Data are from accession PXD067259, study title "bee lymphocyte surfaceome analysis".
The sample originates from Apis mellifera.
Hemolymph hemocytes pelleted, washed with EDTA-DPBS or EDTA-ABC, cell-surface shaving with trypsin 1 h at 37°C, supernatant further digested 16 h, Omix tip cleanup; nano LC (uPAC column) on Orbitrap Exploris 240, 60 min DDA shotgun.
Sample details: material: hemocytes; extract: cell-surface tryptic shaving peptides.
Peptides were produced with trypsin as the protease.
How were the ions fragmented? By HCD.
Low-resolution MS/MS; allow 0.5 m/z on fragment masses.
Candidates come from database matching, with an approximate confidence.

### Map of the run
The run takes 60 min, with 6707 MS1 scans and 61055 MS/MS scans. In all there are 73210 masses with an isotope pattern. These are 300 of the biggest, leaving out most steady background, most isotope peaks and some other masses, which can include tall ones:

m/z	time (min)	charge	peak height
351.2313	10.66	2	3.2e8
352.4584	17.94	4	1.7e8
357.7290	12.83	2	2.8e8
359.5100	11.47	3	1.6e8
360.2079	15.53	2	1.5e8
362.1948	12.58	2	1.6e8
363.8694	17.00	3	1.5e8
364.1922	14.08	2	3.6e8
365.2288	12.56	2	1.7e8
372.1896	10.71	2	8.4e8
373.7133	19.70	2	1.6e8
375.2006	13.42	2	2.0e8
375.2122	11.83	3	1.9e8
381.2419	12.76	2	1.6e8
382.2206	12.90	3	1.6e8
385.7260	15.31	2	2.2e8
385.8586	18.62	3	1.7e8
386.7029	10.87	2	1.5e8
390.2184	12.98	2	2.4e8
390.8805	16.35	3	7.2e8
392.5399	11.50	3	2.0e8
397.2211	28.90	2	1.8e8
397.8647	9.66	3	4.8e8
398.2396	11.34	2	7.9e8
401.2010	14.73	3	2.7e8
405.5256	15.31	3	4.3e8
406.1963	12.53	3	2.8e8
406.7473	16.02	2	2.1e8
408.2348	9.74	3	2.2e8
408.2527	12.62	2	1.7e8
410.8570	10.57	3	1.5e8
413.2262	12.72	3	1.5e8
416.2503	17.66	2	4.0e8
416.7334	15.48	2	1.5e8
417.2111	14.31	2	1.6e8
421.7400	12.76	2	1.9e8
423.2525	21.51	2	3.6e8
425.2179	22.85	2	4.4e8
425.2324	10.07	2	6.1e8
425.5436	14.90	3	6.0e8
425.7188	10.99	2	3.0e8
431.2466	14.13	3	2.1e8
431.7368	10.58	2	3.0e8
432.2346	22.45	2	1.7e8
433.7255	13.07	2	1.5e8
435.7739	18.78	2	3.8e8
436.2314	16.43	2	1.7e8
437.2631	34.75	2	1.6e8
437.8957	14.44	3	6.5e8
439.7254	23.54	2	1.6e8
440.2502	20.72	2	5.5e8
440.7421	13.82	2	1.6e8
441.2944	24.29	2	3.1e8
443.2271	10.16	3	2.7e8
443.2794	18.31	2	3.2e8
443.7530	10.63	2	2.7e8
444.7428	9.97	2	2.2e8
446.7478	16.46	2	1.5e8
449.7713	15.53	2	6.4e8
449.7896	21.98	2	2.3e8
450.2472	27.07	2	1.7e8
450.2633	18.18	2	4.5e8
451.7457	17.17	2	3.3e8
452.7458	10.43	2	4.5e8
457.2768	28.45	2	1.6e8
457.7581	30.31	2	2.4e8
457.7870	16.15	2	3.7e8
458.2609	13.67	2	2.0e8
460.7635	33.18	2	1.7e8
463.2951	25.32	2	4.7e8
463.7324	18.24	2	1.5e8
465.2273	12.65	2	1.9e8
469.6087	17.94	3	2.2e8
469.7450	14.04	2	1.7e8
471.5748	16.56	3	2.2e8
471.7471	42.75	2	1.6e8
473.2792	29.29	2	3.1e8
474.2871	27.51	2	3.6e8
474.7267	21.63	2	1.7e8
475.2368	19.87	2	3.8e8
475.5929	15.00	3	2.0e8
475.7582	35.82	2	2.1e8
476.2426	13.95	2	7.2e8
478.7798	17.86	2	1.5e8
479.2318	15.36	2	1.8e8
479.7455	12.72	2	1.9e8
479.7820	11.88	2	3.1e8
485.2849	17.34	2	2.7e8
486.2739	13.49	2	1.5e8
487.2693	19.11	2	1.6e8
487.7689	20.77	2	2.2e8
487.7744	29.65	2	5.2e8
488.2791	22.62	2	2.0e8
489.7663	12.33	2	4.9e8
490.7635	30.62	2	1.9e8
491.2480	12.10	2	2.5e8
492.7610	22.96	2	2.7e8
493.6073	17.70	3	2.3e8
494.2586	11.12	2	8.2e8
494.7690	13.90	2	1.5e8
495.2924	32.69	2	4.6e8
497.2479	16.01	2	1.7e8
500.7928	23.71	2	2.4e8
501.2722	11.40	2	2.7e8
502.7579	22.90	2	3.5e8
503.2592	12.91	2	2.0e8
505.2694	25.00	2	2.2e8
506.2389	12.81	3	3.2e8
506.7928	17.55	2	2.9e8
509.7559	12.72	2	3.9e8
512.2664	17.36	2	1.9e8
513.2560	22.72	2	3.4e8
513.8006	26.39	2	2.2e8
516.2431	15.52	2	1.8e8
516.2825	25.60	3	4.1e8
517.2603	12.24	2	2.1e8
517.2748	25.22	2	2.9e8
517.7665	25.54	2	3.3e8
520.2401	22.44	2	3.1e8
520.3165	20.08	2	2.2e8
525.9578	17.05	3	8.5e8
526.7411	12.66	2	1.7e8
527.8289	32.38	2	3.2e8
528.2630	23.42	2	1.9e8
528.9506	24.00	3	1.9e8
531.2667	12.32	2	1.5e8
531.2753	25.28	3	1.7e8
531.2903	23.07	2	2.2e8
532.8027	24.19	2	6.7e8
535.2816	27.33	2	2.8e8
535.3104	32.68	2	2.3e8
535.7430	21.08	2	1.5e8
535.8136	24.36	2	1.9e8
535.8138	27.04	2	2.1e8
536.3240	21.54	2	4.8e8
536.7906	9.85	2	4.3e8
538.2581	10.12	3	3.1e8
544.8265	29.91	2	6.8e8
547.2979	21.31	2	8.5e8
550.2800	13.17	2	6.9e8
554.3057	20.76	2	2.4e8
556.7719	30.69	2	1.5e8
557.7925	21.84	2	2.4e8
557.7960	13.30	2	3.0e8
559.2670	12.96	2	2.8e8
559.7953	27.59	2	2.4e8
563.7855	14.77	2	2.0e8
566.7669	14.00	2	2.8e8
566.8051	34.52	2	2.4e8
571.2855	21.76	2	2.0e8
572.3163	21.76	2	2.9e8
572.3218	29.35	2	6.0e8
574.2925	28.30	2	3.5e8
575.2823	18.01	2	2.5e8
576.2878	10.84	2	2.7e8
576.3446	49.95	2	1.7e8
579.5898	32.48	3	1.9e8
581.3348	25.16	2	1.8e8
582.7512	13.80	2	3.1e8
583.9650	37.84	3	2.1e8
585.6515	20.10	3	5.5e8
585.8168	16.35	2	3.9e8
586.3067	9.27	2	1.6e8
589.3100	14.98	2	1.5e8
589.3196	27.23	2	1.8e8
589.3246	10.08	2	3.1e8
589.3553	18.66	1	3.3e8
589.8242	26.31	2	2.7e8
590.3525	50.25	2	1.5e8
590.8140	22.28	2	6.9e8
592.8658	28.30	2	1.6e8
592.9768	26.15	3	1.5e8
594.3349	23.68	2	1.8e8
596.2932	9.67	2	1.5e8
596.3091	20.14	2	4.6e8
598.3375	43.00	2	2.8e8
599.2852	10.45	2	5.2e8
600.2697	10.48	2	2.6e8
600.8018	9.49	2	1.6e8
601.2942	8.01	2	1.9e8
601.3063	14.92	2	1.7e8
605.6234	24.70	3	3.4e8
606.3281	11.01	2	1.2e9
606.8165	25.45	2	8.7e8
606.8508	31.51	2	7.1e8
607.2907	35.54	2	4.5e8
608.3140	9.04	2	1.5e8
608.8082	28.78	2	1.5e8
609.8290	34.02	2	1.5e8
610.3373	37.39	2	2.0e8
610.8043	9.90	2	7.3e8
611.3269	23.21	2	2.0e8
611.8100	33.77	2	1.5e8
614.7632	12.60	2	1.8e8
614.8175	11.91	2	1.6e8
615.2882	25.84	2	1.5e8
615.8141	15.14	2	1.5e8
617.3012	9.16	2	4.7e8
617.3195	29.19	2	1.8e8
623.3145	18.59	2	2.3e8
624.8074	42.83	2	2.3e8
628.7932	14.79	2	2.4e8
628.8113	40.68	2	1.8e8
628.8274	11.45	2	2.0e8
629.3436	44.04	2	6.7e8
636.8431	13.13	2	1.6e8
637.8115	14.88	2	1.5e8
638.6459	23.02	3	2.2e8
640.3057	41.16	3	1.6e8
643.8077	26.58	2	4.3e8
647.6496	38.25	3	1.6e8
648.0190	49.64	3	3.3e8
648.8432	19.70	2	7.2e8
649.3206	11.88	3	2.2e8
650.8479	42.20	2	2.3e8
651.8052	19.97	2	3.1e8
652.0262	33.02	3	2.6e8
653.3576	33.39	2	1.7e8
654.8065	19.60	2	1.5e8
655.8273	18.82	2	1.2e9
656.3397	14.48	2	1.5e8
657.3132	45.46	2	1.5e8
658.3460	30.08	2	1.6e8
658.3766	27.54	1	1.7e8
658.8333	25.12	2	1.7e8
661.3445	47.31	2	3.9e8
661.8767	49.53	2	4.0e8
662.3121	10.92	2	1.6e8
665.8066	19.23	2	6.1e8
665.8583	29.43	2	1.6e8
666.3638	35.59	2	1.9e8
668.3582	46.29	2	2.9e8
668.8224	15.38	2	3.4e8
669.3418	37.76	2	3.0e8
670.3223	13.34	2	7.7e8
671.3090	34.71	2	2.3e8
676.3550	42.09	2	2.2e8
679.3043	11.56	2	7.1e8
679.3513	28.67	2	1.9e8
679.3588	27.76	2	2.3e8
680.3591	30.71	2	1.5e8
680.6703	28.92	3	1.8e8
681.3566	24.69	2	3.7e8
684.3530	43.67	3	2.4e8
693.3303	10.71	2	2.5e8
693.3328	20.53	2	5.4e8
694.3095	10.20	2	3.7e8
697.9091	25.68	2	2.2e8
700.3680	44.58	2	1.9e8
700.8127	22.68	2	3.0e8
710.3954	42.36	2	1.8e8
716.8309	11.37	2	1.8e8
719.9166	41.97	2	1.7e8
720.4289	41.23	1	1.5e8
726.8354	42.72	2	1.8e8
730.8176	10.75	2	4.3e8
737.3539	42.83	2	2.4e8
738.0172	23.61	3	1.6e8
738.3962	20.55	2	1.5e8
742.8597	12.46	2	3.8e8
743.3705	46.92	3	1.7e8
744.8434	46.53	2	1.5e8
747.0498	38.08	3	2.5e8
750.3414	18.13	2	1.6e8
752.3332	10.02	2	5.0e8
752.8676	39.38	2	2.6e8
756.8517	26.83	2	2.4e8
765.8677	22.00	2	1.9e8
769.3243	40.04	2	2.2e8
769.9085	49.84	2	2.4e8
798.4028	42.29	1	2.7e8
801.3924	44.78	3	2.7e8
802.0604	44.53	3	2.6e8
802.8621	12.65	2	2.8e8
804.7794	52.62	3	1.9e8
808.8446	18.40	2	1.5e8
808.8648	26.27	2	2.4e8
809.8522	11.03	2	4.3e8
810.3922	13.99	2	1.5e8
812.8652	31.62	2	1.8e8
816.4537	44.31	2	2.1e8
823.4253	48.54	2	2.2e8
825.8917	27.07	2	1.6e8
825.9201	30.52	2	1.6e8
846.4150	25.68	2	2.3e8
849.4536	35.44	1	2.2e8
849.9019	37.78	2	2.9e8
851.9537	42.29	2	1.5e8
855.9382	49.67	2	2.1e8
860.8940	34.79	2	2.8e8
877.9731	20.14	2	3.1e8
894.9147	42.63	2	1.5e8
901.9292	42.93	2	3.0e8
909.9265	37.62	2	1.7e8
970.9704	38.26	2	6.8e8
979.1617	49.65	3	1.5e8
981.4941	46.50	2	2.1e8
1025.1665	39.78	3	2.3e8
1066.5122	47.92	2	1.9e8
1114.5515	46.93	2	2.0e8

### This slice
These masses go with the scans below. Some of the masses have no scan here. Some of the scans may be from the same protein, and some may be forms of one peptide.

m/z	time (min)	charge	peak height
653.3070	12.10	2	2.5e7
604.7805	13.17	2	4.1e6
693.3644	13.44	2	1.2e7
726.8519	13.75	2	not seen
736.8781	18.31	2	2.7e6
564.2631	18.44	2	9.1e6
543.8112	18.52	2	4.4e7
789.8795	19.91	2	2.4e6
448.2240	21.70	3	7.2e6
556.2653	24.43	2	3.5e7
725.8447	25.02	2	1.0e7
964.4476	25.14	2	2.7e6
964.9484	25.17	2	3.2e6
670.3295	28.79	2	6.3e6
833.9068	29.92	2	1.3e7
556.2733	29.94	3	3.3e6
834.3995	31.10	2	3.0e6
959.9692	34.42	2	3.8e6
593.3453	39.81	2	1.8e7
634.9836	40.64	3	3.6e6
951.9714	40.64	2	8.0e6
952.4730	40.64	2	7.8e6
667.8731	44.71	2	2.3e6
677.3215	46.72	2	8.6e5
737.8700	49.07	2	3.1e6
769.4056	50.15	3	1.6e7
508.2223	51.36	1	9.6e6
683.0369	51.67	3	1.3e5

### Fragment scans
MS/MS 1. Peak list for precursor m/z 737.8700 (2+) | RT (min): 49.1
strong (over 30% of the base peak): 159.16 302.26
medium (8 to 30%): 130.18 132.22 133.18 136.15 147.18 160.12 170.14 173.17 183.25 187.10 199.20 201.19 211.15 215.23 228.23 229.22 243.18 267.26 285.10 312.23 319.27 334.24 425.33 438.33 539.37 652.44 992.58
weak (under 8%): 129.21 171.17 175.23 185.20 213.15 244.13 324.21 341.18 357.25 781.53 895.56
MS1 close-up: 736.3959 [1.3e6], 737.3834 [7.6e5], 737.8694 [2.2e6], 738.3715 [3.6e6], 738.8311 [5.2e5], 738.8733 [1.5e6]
Match: TPILNLENNFWN
How sure: very high, 99%
Protein: Leucine-rich repeat neuronal protein 3 isoform X1 (LOC724187, A0A7M7GVU5)
Peaks accounted for: y(1) 133.18, Imm-W 159.16, b(2) 199.20, y(2)-NH3 302.26, b(3) 312.23, y(2) 319.27, b(4) 425.33, b(5) 539.37, b(6) 652.44, b(7) 781.53, b(8) 895.56, b(9)-NH3 992.58

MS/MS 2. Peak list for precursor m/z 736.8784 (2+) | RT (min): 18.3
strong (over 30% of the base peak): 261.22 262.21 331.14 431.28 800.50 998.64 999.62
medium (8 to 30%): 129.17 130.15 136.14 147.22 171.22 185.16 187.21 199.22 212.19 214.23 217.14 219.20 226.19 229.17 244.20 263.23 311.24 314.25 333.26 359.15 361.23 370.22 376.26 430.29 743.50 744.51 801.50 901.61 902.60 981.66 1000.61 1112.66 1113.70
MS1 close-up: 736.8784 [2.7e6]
Match: GGFVNPTGPSQGINK
How sure: very high, 99%
Protein: Formylglycine-generating enzyme (LOC409298, A0A7M7R3I2)
Peaks accounted for: y(1)-H2O 129.17, y(1) 147.22, b(3)-H2O or y(2)-NH3 244.20, y(2) 261.22, b(3) 262.21, a(4) 333.26, b(4) 361.23, y(4) 431.28, y(7) 743.50, y(7) M+1 744.51, y(8) 800.50, y(8) M+1 801.50, y(9) 901.61, y(10)-NH3 981.66, y(10) 998.64, y(10) M+1 999.62, y(11) 1112.66, y(11) M+1 1113.70

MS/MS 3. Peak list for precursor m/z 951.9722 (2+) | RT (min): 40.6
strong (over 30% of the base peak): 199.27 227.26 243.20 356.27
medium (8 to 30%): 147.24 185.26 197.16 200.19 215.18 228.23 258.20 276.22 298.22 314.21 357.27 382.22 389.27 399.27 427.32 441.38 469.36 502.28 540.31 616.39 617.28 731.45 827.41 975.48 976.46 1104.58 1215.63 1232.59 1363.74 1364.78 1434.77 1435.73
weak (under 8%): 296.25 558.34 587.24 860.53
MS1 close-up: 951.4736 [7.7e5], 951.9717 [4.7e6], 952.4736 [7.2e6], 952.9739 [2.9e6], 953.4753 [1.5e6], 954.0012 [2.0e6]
Match: LLEIAMQEDEDNLIEK
How sure: very high, 99%
Protein: Sterol carrier protein 2 (408904, A0A7M7H2V0)
Peaks accounted for: y(1) 147.24, a(2) 199.27, b(2) 227.26, y(2)-H2O 258.20, y(2) 276.22, b(3) 356.27, b(3) M+1 357.27, y(3) 389.27, a(4) 441.38, b(4) 469.36, y(4) 502.28, b(5) 540.31, y(5) 616.39, y(5) M+1 617.28, y(6) 731.45, y(7) 860.53, y(8) 975.48, y(8) M+1 976.46, y(9) 1104.58, y(10)-NH3 1215.63, y(10) 1232.59, y(11) 1363.74, y(11) M+1 1364.78, y(12) 1434.77, y(12) M+1 1435.73

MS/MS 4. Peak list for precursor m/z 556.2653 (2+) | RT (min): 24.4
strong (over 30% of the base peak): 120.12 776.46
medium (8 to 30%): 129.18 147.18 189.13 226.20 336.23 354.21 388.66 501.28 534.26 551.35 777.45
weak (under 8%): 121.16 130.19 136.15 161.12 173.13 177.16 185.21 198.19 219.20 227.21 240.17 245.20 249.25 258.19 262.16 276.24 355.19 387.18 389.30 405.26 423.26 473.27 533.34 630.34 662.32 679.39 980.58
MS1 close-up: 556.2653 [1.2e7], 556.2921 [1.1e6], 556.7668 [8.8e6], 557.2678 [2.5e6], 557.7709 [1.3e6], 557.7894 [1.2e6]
Match: MGFPQQFEK
How sure: very high, 99%
Protein: Sterol carrier protein 2 (408904, A0A7M7H2V0)
Peaks accounted for: Imm-F 120.12, y(1)-H2O 129.18, y(1) 147.18, a(2) 161.12, b(2) 189.13, y(2)-H2O 258.19, y(2) 276.24, b(3) 336.23, y(6)²⁺ 388.66, y(3) 423.26, y(4)-NH3 534.26, y(4) 551.35, y(5)-NH3 662.32, y(5) 679.39, y(6) 776.46, y(6) M+1 777.45, y(8) 980.58

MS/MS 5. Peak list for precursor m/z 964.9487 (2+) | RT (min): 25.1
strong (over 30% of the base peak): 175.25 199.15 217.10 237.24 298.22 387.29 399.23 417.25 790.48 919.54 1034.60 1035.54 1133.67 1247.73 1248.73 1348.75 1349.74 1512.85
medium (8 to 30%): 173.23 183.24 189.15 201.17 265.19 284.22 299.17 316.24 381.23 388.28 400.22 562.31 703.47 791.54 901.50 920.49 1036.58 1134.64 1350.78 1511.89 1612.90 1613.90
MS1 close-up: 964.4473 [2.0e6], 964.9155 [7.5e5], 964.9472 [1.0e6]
Match: DTVTYTNVDESSNDLVR picked at isotope +1
How sure: very high, 99%
Protein: Leucine-rich repeat neuronal protein 3 isoform X1 (LOC724187, A0A7M7GVU5)
Peaks accounted for: y(1) 175.25, a(2) 189.15, b(2)-H2O 199.15, b(2) 217.10, b(3)-H2O 298.22, b(3) 316.24, y(3) 387.29, y(3) M+1 388.28, b(4)-H2O 399.23, b(4)-H2O M+1 400.22, b(4) 417.25, b(5)-H2O 562.31, y(6) 703.47, y(7) 790.48, y(7) M+1 791.54, y(8)-H2O 901.50, y(8) 919.54, y(8) M+1 920.49, y(9) 1034.60, y(9) M+1 1035.54, y(10) 1133.67, y(10) M+1 1134.64, y(11) 1247.73, y(11) M+1 1248.73, y(12) 1348.75, y(12) M+1 1349.74, y(13) 1511.89, y(13) M+1 1512.85, y(14) 1612.90, y(14) M+1 1613.90

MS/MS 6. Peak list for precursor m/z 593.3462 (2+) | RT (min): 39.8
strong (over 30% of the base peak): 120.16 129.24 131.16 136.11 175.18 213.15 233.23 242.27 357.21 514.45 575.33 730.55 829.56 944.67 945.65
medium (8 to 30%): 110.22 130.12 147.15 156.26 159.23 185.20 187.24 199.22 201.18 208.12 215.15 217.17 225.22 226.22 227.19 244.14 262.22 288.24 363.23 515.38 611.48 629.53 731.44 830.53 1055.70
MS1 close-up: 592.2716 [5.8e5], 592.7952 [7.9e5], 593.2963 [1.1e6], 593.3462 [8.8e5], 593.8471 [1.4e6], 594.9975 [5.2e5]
Match: LQDVTDLILR
How sure: very high, 99%
Protein: Leucine-rich repeat neuronal protein 3 isoform X1 (LOC724187, A0A7M7GVU5)
Peaks accounted for: y(1) 175.18, b(2)-NH3 225.22, b(2) 242.27, y(2) 288.24, b(3) 357.21, y(4) 514.45, y(4) M+1 515.38, y(5)-H2O 611.48, y(5) 629.53, y(6) 730.55, y(6) M+1 731.44, y(7) 829.56, y(7) M+1 830.53, y(8) 944.67, y(8) M+1 945.65, y(9)-NH3 1055.70

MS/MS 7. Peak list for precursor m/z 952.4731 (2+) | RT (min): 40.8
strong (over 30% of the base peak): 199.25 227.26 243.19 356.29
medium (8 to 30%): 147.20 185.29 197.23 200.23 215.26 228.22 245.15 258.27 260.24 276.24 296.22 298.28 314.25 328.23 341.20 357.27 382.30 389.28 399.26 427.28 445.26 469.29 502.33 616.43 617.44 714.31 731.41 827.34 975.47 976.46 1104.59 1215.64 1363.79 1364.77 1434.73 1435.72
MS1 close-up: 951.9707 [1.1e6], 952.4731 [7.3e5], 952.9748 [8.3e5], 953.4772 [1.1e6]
Match: LLEIAMQEDEDNLIEK picked at isotope +1
How sure: very high, 99%
Protein: Sterol carrier protein 2 (408904, A0A7M7H2V0)
Peaks accounted for: y(1) 147.20, a(2) 199.25, b(2) 227.26, y(2)-H2O 258.27, y(2) 276.24, a(3) 328.23, b(3) 356.29, b(3) M+1 357.27, y(3) 389.28, b(4) 469.29, y(4) 502.33, y(5) 616.43, y(6) 731.41, y(8) 975.47, y(8) M+1 976.46, y(9) 1104.59, y(10)-NH3 1215.64, y(11) 1363.79, y(11) M+1 1364.77, y(12) 1434.73, y(12) M+1 1435.72

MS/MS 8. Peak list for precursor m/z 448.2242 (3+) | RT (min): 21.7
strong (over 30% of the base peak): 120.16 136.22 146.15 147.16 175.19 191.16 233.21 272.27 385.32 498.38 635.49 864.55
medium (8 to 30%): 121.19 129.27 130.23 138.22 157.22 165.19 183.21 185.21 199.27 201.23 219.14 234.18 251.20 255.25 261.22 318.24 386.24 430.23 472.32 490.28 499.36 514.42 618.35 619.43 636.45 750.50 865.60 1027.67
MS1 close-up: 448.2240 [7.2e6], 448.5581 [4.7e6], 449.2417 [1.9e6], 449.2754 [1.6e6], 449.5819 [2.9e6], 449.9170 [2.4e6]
Match: MSPYNDHLLPR
How sure: very high, 99%
Protein: Leucine-rich repeat neuronal protein 3 isoform X1 (LOC724187, A0A7M7GVU5)
Peaks accounted for: Imm-Y 136.22, y(1)-H2O 157.22, y(1) 175.19, a(2) 191.16, b(2)-H2O 201.23, b(2) 219.14, y(6)³⁺ 251.20, y(2)-NH3 255.25, y(2) 272.27, y(5)²⁺ 318.24, y(3) 385.32, y(3) M+1 386.24, y(4) 498.38, y(4) M+1 499.36, y(8)²⁺ 514.42, y(5) 635.49, y(5) M+1 636.45, y(6) 750.50, y(7) 864.55, y(7) M+1 865.60, y(8) 1027.67

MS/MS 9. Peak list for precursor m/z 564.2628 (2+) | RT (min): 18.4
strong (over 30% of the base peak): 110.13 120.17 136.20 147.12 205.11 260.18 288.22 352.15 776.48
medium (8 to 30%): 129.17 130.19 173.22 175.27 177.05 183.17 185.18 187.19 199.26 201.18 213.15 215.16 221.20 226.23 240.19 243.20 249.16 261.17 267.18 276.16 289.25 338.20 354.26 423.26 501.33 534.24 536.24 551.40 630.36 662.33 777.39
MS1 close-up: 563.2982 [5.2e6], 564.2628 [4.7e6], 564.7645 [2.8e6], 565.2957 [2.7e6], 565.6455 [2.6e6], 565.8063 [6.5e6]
Against scan 4, this peptide measures about 15.99 Da heavier. Recurring here: that scan's y(1), y(2), y(3), y(4) and y(6). Shifted by that mass: scan 4's b(2) to 205.11, b(3) to 352.15.
Match: M[+15.9949]GFPQQFEK
How sure: very high, 99%
Protein: Sterol carrier protein 2 (408904, A0A7M7H2V0)
Peaks accounted for: y(1)-H2O 129.17, y(1) 147.12, a(2) 177.05, b(2) 205.11, y(2) 276.16, b(3) 352.15, y(3) 423.26, y(4) 551.40, y(5)-NH3 662.33, y(6) 776.48, y(6) M+1 777.39

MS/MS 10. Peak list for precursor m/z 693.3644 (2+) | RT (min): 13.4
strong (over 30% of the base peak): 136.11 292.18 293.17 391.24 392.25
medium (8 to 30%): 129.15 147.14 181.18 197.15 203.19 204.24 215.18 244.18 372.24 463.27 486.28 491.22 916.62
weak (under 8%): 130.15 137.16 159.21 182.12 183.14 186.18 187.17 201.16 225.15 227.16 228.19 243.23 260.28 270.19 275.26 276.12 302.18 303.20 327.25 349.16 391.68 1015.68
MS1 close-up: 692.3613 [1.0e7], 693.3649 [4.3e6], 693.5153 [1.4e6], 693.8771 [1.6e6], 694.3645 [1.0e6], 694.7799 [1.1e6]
Match: unassigned

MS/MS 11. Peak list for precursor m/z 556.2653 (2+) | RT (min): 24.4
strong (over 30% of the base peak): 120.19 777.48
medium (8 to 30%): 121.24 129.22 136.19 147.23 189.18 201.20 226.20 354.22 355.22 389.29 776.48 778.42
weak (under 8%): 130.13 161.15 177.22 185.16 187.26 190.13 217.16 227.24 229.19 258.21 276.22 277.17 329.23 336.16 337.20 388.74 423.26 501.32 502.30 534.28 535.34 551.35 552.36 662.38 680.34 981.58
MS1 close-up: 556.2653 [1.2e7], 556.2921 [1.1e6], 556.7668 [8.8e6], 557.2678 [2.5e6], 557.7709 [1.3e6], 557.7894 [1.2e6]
Same precursor as scan 4 and at about the same time. Recurring here: scan 4's b(2), b(3), y(1), y(2), y(3), y(4), y(6) and y(6)²⁺.
Match: MGFPQQFEK
How sure: very high, 99%
Protein: Sterol carrier protein 2 (408904, A0A7M7H2V0)
Peaks accounted for: Imm-F 120.19, y(1)-H2O 129.22, y(1) 147.23, a(2) 161.15, b(2) 189.18, y(2)-H2O 258.21, y(2) 276.22, b(3) 336.16, y(6)²⁺ 388.74, y(3) 423.26, y(4)-NH3 534.28, y(4) 551.35, y(5)-NH3 662.38, y(6) 776.48

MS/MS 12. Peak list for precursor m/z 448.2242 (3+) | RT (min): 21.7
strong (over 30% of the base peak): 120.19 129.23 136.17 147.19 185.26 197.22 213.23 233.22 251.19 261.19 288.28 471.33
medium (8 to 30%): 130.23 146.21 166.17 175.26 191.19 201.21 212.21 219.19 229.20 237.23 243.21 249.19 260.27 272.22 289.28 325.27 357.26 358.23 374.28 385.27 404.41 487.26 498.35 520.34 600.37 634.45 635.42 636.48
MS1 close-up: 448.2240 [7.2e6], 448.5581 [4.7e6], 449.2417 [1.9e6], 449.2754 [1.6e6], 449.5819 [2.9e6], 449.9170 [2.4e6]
Same precursor as scan 8 and at about the same time. The peaks in common include that scan's b(2), y(1), y(2), y(3), y(4), y(5) and y(6)³⁺.
Match: MSPYNDHLLPR
How sure: very high, 99%
Protein: Leucine-rich repeat neuronal protein 3 isoform X1 (LOC724187, A0A7M7GVU5)
Peaks accounted for: Imm-Y 136.17, y(1) 175.26, a(2) 191.19, b(2) 219.19, y(6)³⁺ 251.19, y(2) 272.22, a(3) or b(5)-H2O²⁺ 288.28, y(3) 385.27, y(4) 498.35, y(5) 635.42

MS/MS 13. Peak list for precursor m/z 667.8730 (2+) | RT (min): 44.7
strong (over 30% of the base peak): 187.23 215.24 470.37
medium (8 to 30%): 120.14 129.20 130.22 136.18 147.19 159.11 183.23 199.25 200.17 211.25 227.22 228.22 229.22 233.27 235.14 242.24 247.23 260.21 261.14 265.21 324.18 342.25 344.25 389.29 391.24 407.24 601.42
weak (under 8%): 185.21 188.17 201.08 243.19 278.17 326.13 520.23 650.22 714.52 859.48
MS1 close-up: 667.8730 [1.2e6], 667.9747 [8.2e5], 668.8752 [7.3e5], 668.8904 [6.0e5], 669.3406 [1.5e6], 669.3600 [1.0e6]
Match: TLEYNLMPIIK
How sure: very high, 99%
Protein: Leucine-rich repeat neuronal protein 3 isoform X1 (LOC724187, A0A7M7GVU5)
Peaks accounted for: y(1)-H2O 129.20, y(1)-NH3 130.22, Imm-Y 136.18, y(1) 147.19, a(2) 187.23, b(2) 215.24, y(2)-H2O 242.24, y(2) 260.21, b(3)-H2O 326.13, b(3) 344.25, y(4) 470.37, y(5) 601.42, y(6) 714.52

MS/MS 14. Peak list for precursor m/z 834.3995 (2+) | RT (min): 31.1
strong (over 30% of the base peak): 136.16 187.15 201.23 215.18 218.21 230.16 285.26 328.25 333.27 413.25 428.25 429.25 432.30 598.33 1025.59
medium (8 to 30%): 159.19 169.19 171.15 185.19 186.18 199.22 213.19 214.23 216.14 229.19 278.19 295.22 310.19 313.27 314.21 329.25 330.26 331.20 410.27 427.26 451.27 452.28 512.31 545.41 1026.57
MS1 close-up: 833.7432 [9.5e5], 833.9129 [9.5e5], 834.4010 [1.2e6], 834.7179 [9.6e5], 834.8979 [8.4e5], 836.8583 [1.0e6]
Match: VNN[+0.9840]GTTEGYWIVDAK
How sure: low, 40%
Alternative assignments: VN[+0.9840]NGTTEGYWIVDAK, very low, 30%
Protein: Sterol carrier protein 2 (408904, A0A7M7H2V0), if the peptide is right
Fragments explained for the first candidate: Imm-Y 136.16, Imm-W 159.19, y(2)-NH3 201.23, b(2) 214.23, y(2) 218.21, b(3) 329.25, y(3) 333.27, y(4) 432.30, y(5) 545.41

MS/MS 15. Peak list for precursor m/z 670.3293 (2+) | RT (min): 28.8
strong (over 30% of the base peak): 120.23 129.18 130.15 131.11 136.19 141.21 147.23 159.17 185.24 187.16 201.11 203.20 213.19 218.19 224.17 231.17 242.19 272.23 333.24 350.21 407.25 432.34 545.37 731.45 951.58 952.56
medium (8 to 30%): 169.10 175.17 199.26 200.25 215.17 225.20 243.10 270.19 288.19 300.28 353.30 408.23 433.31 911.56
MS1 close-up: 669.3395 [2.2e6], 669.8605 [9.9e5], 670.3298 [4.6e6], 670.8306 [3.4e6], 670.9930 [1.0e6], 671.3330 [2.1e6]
Match: GTTEGYWIVDAK
How sure: very high, 99%
Protein: Sterol carrier protein 2 (408904, A0A7M7H2V0)
Peaks accounted for: y(1)-H2O 129.18, Imm-Y 136.19, b(2)-H2O 141.21, y(1) 147.23, y(2)-H2O 200.25, y(2) 218.19, b(3)-H2O 242.19, y(3) 333.24, y(4) 432.34, y(4) M+1 433.31, y(5) 545.37, y(6) 731.45, y(8) 951.58, y(8) M+1 952.56

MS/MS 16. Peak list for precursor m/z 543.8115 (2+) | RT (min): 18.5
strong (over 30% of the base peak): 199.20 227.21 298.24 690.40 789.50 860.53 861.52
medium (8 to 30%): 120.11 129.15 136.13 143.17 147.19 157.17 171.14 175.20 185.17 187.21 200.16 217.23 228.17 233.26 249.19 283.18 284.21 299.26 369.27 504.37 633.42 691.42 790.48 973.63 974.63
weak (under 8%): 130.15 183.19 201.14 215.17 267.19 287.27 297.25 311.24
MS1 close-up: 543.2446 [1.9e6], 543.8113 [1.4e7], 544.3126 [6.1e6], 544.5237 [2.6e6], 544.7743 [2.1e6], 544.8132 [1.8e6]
Match: ILAVGETVER
How sure: very high, 99%
Protein: Leucine-rich repeat neuronal protein 3 isoform X1 (LOC724187, A0A7M7GVU5)
Peaks accounted for: y(1)-H2O 157.17, y(1) 175.20, a(2) 199.20, b(2) 227.21, y(2)-NH3 287.27, b(3) 298.24, a(4) 369.27, y(4) 504.37, y(5) 633.42, y(6) 690.40, y(6) M+1 691.42, y(7) 789.50, y(7) M+1 790.48, y(8) 860.53, y(8) M+1 861.52, y(9) 973.63, y(9) M+1 974.63

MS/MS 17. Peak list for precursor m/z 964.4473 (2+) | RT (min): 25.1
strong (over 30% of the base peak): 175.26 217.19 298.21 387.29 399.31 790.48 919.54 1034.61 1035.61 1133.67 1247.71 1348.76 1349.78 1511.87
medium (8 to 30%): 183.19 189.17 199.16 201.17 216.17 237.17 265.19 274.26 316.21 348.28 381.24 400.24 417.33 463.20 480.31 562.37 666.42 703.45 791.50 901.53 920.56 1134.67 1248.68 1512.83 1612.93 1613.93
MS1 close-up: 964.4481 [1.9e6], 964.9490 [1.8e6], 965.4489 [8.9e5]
Match: DTVTYTNVDESSNDLVR
How sure: very high, 99%
Protein: Leucine-rich repeat neuronal protein 3 isoform X1 (LOC724187, A0A7M7GVU5)
Peaks accounted for: y(1) 175.26, a(2) 189.17, b(2)-H2O 199.16, b(2) 217.19, y(2) 274.26, b(3)-H2O 298.21, b(3) 316.21, y(3) 387.29, b(4)-H2O 399.31, b(4)-H2O M+1 400.24, b(4) 417.33, b(5)-H2O 562.37, y(6) 703.45, y(7) 790.48, y(7) M+1 791.50, y(8)-H2O 901.53, y(8) 919.54, y(8) M+1 920.56, y(9) 1034.61, y(9) M+1 1035.61, y(10) 1133.67, y(10) M+1 1134.67, y(11) 1247.71, y(11) M+1 1248.68, y(12) 1348.76, y(12) M+1 1349.78, y(13) 1511.87, y(13) M+1 1512.83, y(14) 1612.93, y(14) M+1 1613.93

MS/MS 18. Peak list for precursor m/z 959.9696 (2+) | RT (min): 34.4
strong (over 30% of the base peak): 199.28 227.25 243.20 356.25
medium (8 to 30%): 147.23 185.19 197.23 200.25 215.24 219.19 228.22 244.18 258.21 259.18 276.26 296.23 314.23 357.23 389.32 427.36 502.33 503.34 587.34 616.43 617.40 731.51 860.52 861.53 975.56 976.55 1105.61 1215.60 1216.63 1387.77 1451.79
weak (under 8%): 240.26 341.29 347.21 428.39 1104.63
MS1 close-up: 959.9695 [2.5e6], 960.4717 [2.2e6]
Relative to scan 3, the neutral mass is about 15.99 Da heavier. The peaks in common include that scan's y(2), y(3), y(4), y(5), y(6), y(7), y(8) and y(9).
Match: LLEIAM[+15.9949]QEDEDNLIEK
How sure: very high, 99%
Protein: Sterol carrier protein 2 (408904, A0A7M7H2V0)
Peaks accounted for: y(1) 147.23, a(2) 199.28, b(2) 227.25, y(2)-H2O 258.21, y(2) 276.26, b(3) 356.25, y(3) 389.32, y(4) 502.33, y(5) 616.43, y(6) 731.51, y(7) 860.52, y(8) 975.56, y(9) 1104.63, y(10)-NH3 1215.60

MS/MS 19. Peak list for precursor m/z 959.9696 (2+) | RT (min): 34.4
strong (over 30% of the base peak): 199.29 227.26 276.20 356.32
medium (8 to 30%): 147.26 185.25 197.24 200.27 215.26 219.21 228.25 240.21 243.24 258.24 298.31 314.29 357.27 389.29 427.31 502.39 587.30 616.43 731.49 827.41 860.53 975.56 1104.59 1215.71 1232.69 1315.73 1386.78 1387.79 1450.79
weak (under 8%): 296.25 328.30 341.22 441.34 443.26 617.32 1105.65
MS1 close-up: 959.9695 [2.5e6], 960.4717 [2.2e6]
Same precursor as scan 18 and at about the same time. Shared peaks include scan 18's y(2), y(3), y(4), y(5), y(6), y(7), y(8) and y(9).
Match: LLEIAM[+15.9949]QEDEDNLIEK
How sure: very high, 99%
Protein: Sterol carrier protein 2 (408904, A0A7M7H2V0)
Peaks accounted for: y(1) 147.26, a(2) 199.29, b(2) 227.26, y(2)-H2O 258.24, y(2) 276.20, a(3) 328.30, b(3) 356.32, b(3) M+1 357.27, y(3) 389.29, a(4) 441.34, y(4) 502.39, y(5) 616.43, y(5) M+1 617.32, y(6) 731.49, y(7) 860.53, y(8) 975.56, y(9) 1104.59, y(9) M+1 1105.65, y(10)-NH3 1215.71, y(10) 1232.69, y(12) 1450.79

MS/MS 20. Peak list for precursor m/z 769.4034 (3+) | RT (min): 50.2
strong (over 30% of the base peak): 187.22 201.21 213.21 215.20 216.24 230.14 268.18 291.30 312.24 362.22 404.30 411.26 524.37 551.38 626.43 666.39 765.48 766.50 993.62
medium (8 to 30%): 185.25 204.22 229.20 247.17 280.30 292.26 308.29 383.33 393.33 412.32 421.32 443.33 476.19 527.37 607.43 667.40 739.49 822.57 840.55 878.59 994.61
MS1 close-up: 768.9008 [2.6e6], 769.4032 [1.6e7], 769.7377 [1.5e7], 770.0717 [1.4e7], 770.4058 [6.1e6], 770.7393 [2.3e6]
Match: SKPDVVITINDMDIVDFISGK
How sure: very high, 99%
Protein: Sterol carrier protein 2 (408904, A0A7M7H2V0)
Peaks accounted for: y(2)-NH3 187.22, y(2) 204.22, b(2) 216.24, y(3) 291.30, y(7)²⁺ 383.33, y(4) 404.30, b(4)-NH3 411.26, b(4)-NH3 M+1 412.32, b(5) 527.37, y(5) 551.38, b(6) 626.43, y(6) 666.39, y(6) M+1 667.40, b(7) 739.49, y(7) 765.48, y(7) M+1 766.50, b(8)-H2O 822.57, b(8) 840.55, y(8) 878.59, y(9) 993.62, y(9) M+1 994.61

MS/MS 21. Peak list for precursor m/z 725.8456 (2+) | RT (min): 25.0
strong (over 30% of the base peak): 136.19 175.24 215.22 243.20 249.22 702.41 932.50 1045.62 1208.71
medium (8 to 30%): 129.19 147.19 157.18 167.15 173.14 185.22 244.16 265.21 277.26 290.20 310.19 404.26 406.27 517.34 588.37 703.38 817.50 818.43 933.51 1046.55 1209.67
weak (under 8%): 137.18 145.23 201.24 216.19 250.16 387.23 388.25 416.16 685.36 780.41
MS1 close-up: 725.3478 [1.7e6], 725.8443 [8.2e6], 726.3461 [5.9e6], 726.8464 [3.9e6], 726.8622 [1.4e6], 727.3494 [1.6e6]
Match: LEYIDDNALNDR
How sure: very high, 99%
Protein: Leucine-rich repeat neuronal protein 3 isoform X1 (LOC724187, A0A7M7GVU5)
Peaks accounted for: Imm-Y 136.19, y(1)-H2O 157.18, y(1) 175.24, a(2) 215.22, b(2) 243.20, y(2) 290.20, y(3)-NH3 387.23, y(3) 404.26, b(3) 406.27, y(4) 517.34, y(5) 588.37, y(6)-NH3 685.36, y(6) 702.41, y(6) M+1 703.38, y(7) 817.50, y(7) M+1 818.43, y(8) 932.50, y(8) M+1 933.51, y(9) 1045.62, y(9) M+1 1046.55, y(10) 1208.71, y(10) M+1 1209.67

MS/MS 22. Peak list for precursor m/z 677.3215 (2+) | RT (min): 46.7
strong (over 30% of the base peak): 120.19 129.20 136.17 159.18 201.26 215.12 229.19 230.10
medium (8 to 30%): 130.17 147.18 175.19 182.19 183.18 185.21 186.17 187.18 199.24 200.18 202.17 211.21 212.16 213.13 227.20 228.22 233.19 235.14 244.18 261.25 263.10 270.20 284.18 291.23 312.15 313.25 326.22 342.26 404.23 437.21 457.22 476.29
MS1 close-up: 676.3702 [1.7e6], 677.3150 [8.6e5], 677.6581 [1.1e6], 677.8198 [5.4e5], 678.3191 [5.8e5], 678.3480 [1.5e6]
Match: NDMDIVDFISGK
How sure: moderate, 75%
Protein: Sterol carrier protein 2 (408904, A0A7M7H2V0), if the peptide is right
Peaks accounted for: Imm-F 120.19, y(1)-H2O 129.20, y(1) 147.18, b(2)-NH3 213.13, b(2) 230.10, y(3) 291.23, y(4) 404.23, b(4) 476.29

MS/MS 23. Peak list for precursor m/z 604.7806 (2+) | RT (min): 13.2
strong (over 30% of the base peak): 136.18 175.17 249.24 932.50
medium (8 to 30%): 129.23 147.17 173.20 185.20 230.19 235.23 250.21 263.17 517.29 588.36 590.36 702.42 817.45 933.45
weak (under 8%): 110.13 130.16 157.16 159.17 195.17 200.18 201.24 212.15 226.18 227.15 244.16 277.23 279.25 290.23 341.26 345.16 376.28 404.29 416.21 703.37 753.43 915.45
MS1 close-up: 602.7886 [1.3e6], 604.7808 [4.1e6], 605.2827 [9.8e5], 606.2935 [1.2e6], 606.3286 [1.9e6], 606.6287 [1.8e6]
Compared with scan 21, the neutral mass is about 242.13 Da lighter. The peaks in common include scan 21's y(1), y(2), y(3), y(4), y(5), y(6), y(7) and y(8).
Match: YIDDNALNDR
How sure: very high, 99%
Protein: Leucine-rich repeat neuronal protein 3 isoform X1 (LOC724187, A0A7M7GVU5)
Peaks accounted for: y(1)-H2O 157.16, y(1) 175.17, a(2) 249.24, b(2) 277.23, y(2) 290.23, y(3) 404.29, y(4) 517.29, y(5) 588.36, y(6) 702.42, y(6) M+1 703.37, y(7) 817.45, y(8)-NH3 915.45, y(8) 932.50, y(8) M+1 933.45

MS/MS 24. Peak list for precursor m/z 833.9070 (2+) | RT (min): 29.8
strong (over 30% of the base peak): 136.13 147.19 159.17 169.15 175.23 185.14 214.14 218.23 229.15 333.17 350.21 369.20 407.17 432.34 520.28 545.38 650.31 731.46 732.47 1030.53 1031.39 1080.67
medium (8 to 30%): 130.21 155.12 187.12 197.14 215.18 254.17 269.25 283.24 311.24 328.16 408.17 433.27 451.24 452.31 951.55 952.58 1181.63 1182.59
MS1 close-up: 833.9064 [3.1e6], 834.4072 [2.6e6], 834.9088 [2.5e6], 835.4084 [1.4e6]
Compared with scan 15, the neutral mass is about 327.16 Da heavier. Recurring here: scan 15's y(1), y(2), y(3), y(4), y(5), y(6) and y(8).
Match: VNNGTTEGYWIVDAK
How sure: very high, 99%
Protein: Sterol carrier protein 2 (408904, A0A7M7H2V0)
Peaks accounted for: y(1)-NH3 130.21, Imm-Y 136.13, y(1) 147.19, Imm-W 159.17, b(2)-NH3 197.14, b(2) 214.14, y(2) 218.23, b(3)-NH3 311.24, b(3) 328.16, y(3) 333.17, y(4) 432.34, y(4) M+1 433.27, y(5) 545.38, y(6) 731.46, y(8) 951.55, y(9) 1080.67, y(10) 1181.63, y(10) M+1 1182.59

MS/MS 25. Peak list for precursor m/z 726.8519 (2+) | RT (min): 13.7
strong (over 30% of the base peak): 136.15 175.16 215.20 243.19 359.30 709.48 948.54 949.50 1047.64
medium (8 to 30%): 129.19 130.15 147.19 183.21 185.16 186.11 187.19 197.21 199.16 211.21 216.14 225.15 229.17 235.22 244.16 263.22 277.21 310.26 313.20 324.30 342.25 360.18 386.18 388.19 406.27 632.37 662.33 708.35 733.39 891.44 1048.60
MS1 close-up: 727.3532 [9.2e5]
Match: ELYVGGTTSGEPSR
How sure: very high, 99%
Protein: Serine/arginine repetitive matrix protein 1 (LOC411655, A0A7M7MPC1)
Peaks accounted for: Imm-Y 136.15, y(1) 175.16, a(2) 215.20, b(2)-H2O 225.15, b(2) 243.19, y(3)-NH3 342.25, y(3) 359.30, y(3) M+1 360.18, b(3)-H2O 388.19, b(3) 406.27, y(6) 632.37, y(13)²⁺ 662.33, y(7) 733.39, y(9) 891.44, y(10) 948.54, y(10) M+1 949.50, y(11) 1047.64, y(11) M+1 1048.60

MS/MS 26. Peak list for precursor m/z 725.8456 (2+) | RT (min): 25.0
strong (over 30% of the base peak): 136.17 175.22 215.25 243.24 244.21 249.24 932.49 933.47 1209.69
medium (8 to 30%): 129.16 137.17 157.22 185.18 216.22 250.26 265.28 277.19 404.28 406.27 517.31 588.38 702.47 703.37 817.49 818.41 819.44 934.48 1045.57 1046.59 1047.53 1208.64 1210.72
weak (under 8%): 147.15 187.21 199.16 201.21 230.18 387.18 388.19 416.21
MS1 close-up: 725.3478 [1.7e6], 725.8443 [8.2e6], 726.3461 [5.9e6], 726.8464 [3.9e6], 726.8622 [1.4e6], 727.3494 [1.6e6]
The same precursor as scan 21 and at about the same time. Shared peaks include that scan's y(3), y(4), y(5), y(6), y(7), y(8), y(9) and y(10).
Match: LEYIDDNALNDR
How sure: very high, 99%
Protein: Leucine-rich repeat neuronal protein 3 isoform X1 (LOC724187, A0A7M7GVU5)
Peaks accounted for: Imm-Y 136.17, y(1)-H2O 157.22, y(1) 175.22, a(2) 215.25, b(2) 243.24, y(3)-NH3 387.18, y(3) 404.28, b(3) 406.27, y(4) 517.31, y(5) 588.38, y(6) 702.47, y(7) 817.49, y(8) 932.49, y(9) 1045.57, y(10) 1208.64

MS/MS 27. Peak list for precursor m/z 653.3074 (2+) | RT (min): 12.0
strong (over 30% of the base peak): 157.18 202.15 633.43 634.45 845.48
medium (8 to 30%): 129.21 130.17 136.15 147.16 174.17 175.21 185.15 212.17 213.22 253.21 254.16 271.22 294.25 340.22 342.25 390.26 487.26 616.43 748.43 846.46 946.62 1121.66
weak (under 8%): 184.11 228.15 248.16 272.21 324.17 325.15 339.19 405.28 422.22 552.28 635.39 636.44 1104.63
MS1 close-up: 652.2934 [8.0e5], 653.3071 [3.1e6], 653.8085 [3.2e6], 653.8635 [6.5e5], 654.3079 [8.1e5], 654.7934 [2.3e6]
Match: NSSATPDPNQFK
How sure: very high, 99%
Protein: Sterol carrier protein 2 (408904, A0A7M7H2V0)
Peaks accounted for: y(1)-H2O 129.21, y(1) 147.16, a(2) 174.17, b(2)-H2O 184.11, b(2)-NH3 185.15, b(2) 202.15, b(3)-H2O 271.22, y(2) 294.25, b(4)-H2O 342.25, y(3)-NH3 405.28, y(3) 422.22, y(5)-NH3 616.43, y(5) 633.43, y(5) M+1 634.45, y(6) 748.43, y(7) 845.48, y(7) M+1 846.46, y(8) 946.62, y(10) 1104.63

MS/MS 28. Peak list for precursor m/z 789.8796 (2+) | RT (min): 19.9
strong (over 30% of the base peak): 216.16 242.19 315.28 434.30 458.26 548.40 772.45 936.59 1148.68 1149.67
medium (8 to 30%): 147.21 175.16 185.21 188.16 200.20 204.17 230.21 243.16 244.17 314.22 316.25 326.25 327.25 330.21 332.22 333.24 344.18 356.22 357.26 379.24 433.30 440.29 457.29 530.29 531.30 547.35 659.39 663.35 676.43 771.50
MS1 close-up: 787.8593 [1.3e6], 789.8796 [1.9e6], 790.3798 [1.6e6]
Match: SQNTPDTTAGNLGFR
How sure: very high, 99%
Protein: Formylglycine-generating enzyme (LOC409298, A0A7M7R3I2)
Peaks accounted for: y(1) 175.16, a(2) 188.16, b(2) 216.16, b(3) 330.21, y(3) 379.24, y(6) 663.35, y(9) 936.59, y(11) 1148.68, y(11) M+1 1149.67

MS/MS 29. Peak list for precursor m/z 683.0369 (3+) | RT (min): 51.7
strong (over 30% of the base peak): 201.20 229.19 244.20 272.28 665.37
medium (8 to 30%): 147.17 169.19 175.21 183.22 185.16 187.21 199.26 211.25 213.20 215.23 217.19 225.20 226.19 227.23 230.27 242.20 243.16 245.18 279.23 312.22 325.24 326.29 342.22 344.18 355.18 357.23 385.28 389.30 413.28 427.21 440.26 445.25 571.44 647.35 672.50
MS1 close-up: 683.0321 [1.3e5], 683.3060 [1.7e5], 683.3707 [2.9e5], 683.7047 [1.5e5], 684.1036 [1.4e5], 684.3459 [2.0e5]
Match: DIDTIQGALETAFTTLIPK
How sure: high, 90%
Protein: tRNA pseudouridine synthase (LOC725326, A0A7M7KYV9)
Peaks accounted for: y(1) 147.17, a(2) 201.20, y(2)-H2O 226.19, b(2) 229.19, y(2) 244.20, b(3) 344.18, y(3) 357.23, b(4)-H2O 427.21, b(4) 445.25, y(5) 571.44, y(6) 672.50

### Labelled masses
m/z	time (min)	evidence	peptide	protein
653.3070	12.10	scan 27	NSSATPDPNQFK	Sterol carrier protein 2 (A0A7M7H2V0)
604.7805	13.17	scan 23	YIDDNALNDR	Leucine-rich repeat neuronal protein 3 isoform X1 (A0A7M7GVU5)
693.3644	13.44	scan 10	no label	-
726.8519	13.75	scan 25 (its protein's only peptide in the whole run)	ELYVGGTTSGEPSR	Serine/arginine repetitive matrix protein 1 (A0A7M7MPC1) (rests on one peptide)
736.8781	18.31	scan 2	GGFVNPTGPSQGINK	Formylglycine-generating enzyme (A0A7M7R3I2)
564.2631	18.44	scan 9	M[+15.9949]GFPQQFEK	Sterol carrier protein 2 (A0A7M7H2V0)
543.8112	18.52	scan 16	ILAVGETVER	Leucine-rich repeat neuronal protein 3 isoform X1 (A0A7M7GVU5)
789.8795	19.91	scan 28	SQNTPDTTAGNLGFR	Formylglycine-generating enzyme (A0A7M7R3I2)
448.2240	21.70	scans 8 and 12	MSPYNDHLLPR	Leucine-rich repeat neuronal protein 3 isoform X1 (A0A7M7GVU5)
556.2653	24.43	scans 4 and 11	MGFPQQFEK	Sterol carrier protein 2 (A0A7M7H2V0)
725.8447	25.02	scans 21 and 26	LEYIDDNALNDR	Leucine-rich repeat neuronal protein 3 isoform X1 (A0A7M7GVU5)
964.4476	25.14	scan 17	DTVTYTNVDESSNDLVR	Leucine-rich repeat neuronal protein 3 isoform X1 (A0A7M7GVU5)
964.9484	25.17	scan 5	DTVTYTNVDESSNDLVR picked at isotope +1	Leucine-rich repeat neuronal protein 3 isoform X1 (A0A7M7GVU5)
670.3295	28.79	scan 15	GTTEGYWIVDAK	Sterol carrier protein 2 (A0A7M7H2V0)
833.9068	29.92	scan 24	VNNGTTEGYWIVDAK	Sterol carrier protein 2 (A0A7M7H2V0)
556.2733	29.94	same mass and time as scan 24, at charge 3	VNNGTTEGYWIVDAK	Sterol carrier protein 2 (A0A7M7H2V0)
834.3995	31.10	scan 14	VNN[+0.9840]GTTEGYWIVDAK (only a guess)	Sterol carrier protein 2 (A0A7M7H2V0), if the peptide is right
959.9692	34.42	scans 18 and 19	LLEIAM[+15.9949]QEDEDNLIEK	Sterol carrier protein 2 (A0A7M7H2V0)
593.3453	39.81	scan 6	LQDVTDLILR	Leucine-rich repeat neuronal protein 3 isoform X1 (A0A7M7GVU5)
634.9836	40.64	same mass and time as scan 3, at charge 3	LLEIAMQEDEDNLIEK	Sterol carrier protein 2 (A0A7M7H2V0)
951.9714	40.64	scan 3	LLEIAMQEDEDNLIEK	Sterol carrier protein 2 (A0A7M7H2V0)
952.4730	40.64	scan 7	LLEIAMQEDEDNLIEK picked at isotope +1	Sterol carrier protein 2 (A0A7M7H2V0)
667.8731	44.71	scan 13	TLEYNLMPIIK	Leucine-rich repeat neuronal protein 3 isoform X1 (A0A7M7GVU5)
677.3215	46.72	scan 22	NDMDIVDFISGK (uncertain)	Sterol carrier protein 2 (A0A7M7H2V0), if the peptide is right
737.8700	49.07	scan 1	TPILNLENNFWN	Leucine-rich repeat neuronal protein 3 isoform X1 (A0A7M7GVU5)
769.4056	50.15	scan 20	SKPDVVITINDMDIVDFISGK	Sterol carrier protein 2 (A0A7M7H2V0)
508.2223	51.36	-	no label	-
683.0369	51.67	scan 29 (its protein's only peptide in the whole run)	DIDTIQGALETAFTTLIPK	tRNA pseudouridine synthase (A0A7M7KYV9) (rests on one peptide)

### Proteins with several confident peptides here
- Scans 1, 5, 6, 8, 12, 13, 16, 17, 21, 23 and 26: 8 peptides of Leucine-rich repeat neuronal protein 3 isoform X1 (LOC724187, A0A7M7GVU5). These scans cover residues 49-58, 108-119, 278-288, 301-311, 313-324 and 410-436 of its 439 residues.
- Scans 2 and 28: 2 peptides of Formylglycine-generating enzyme (LOC409298, A0A7M7R3I2). These scans cover residues 311-325 and 348-362 of its 367 residues.
- Scans 3, 4, 7, 9, 11, 15, 18, 19, 20, 24 and 27: 6 peptides of Sterol carrier protein 2 (408904, A0A7M7H2V0). These scans cover residues 397-405, 409-420, 427-442, 451-465 and 477-497 of its 539 residues. Scans 14 and 22 may belong here too.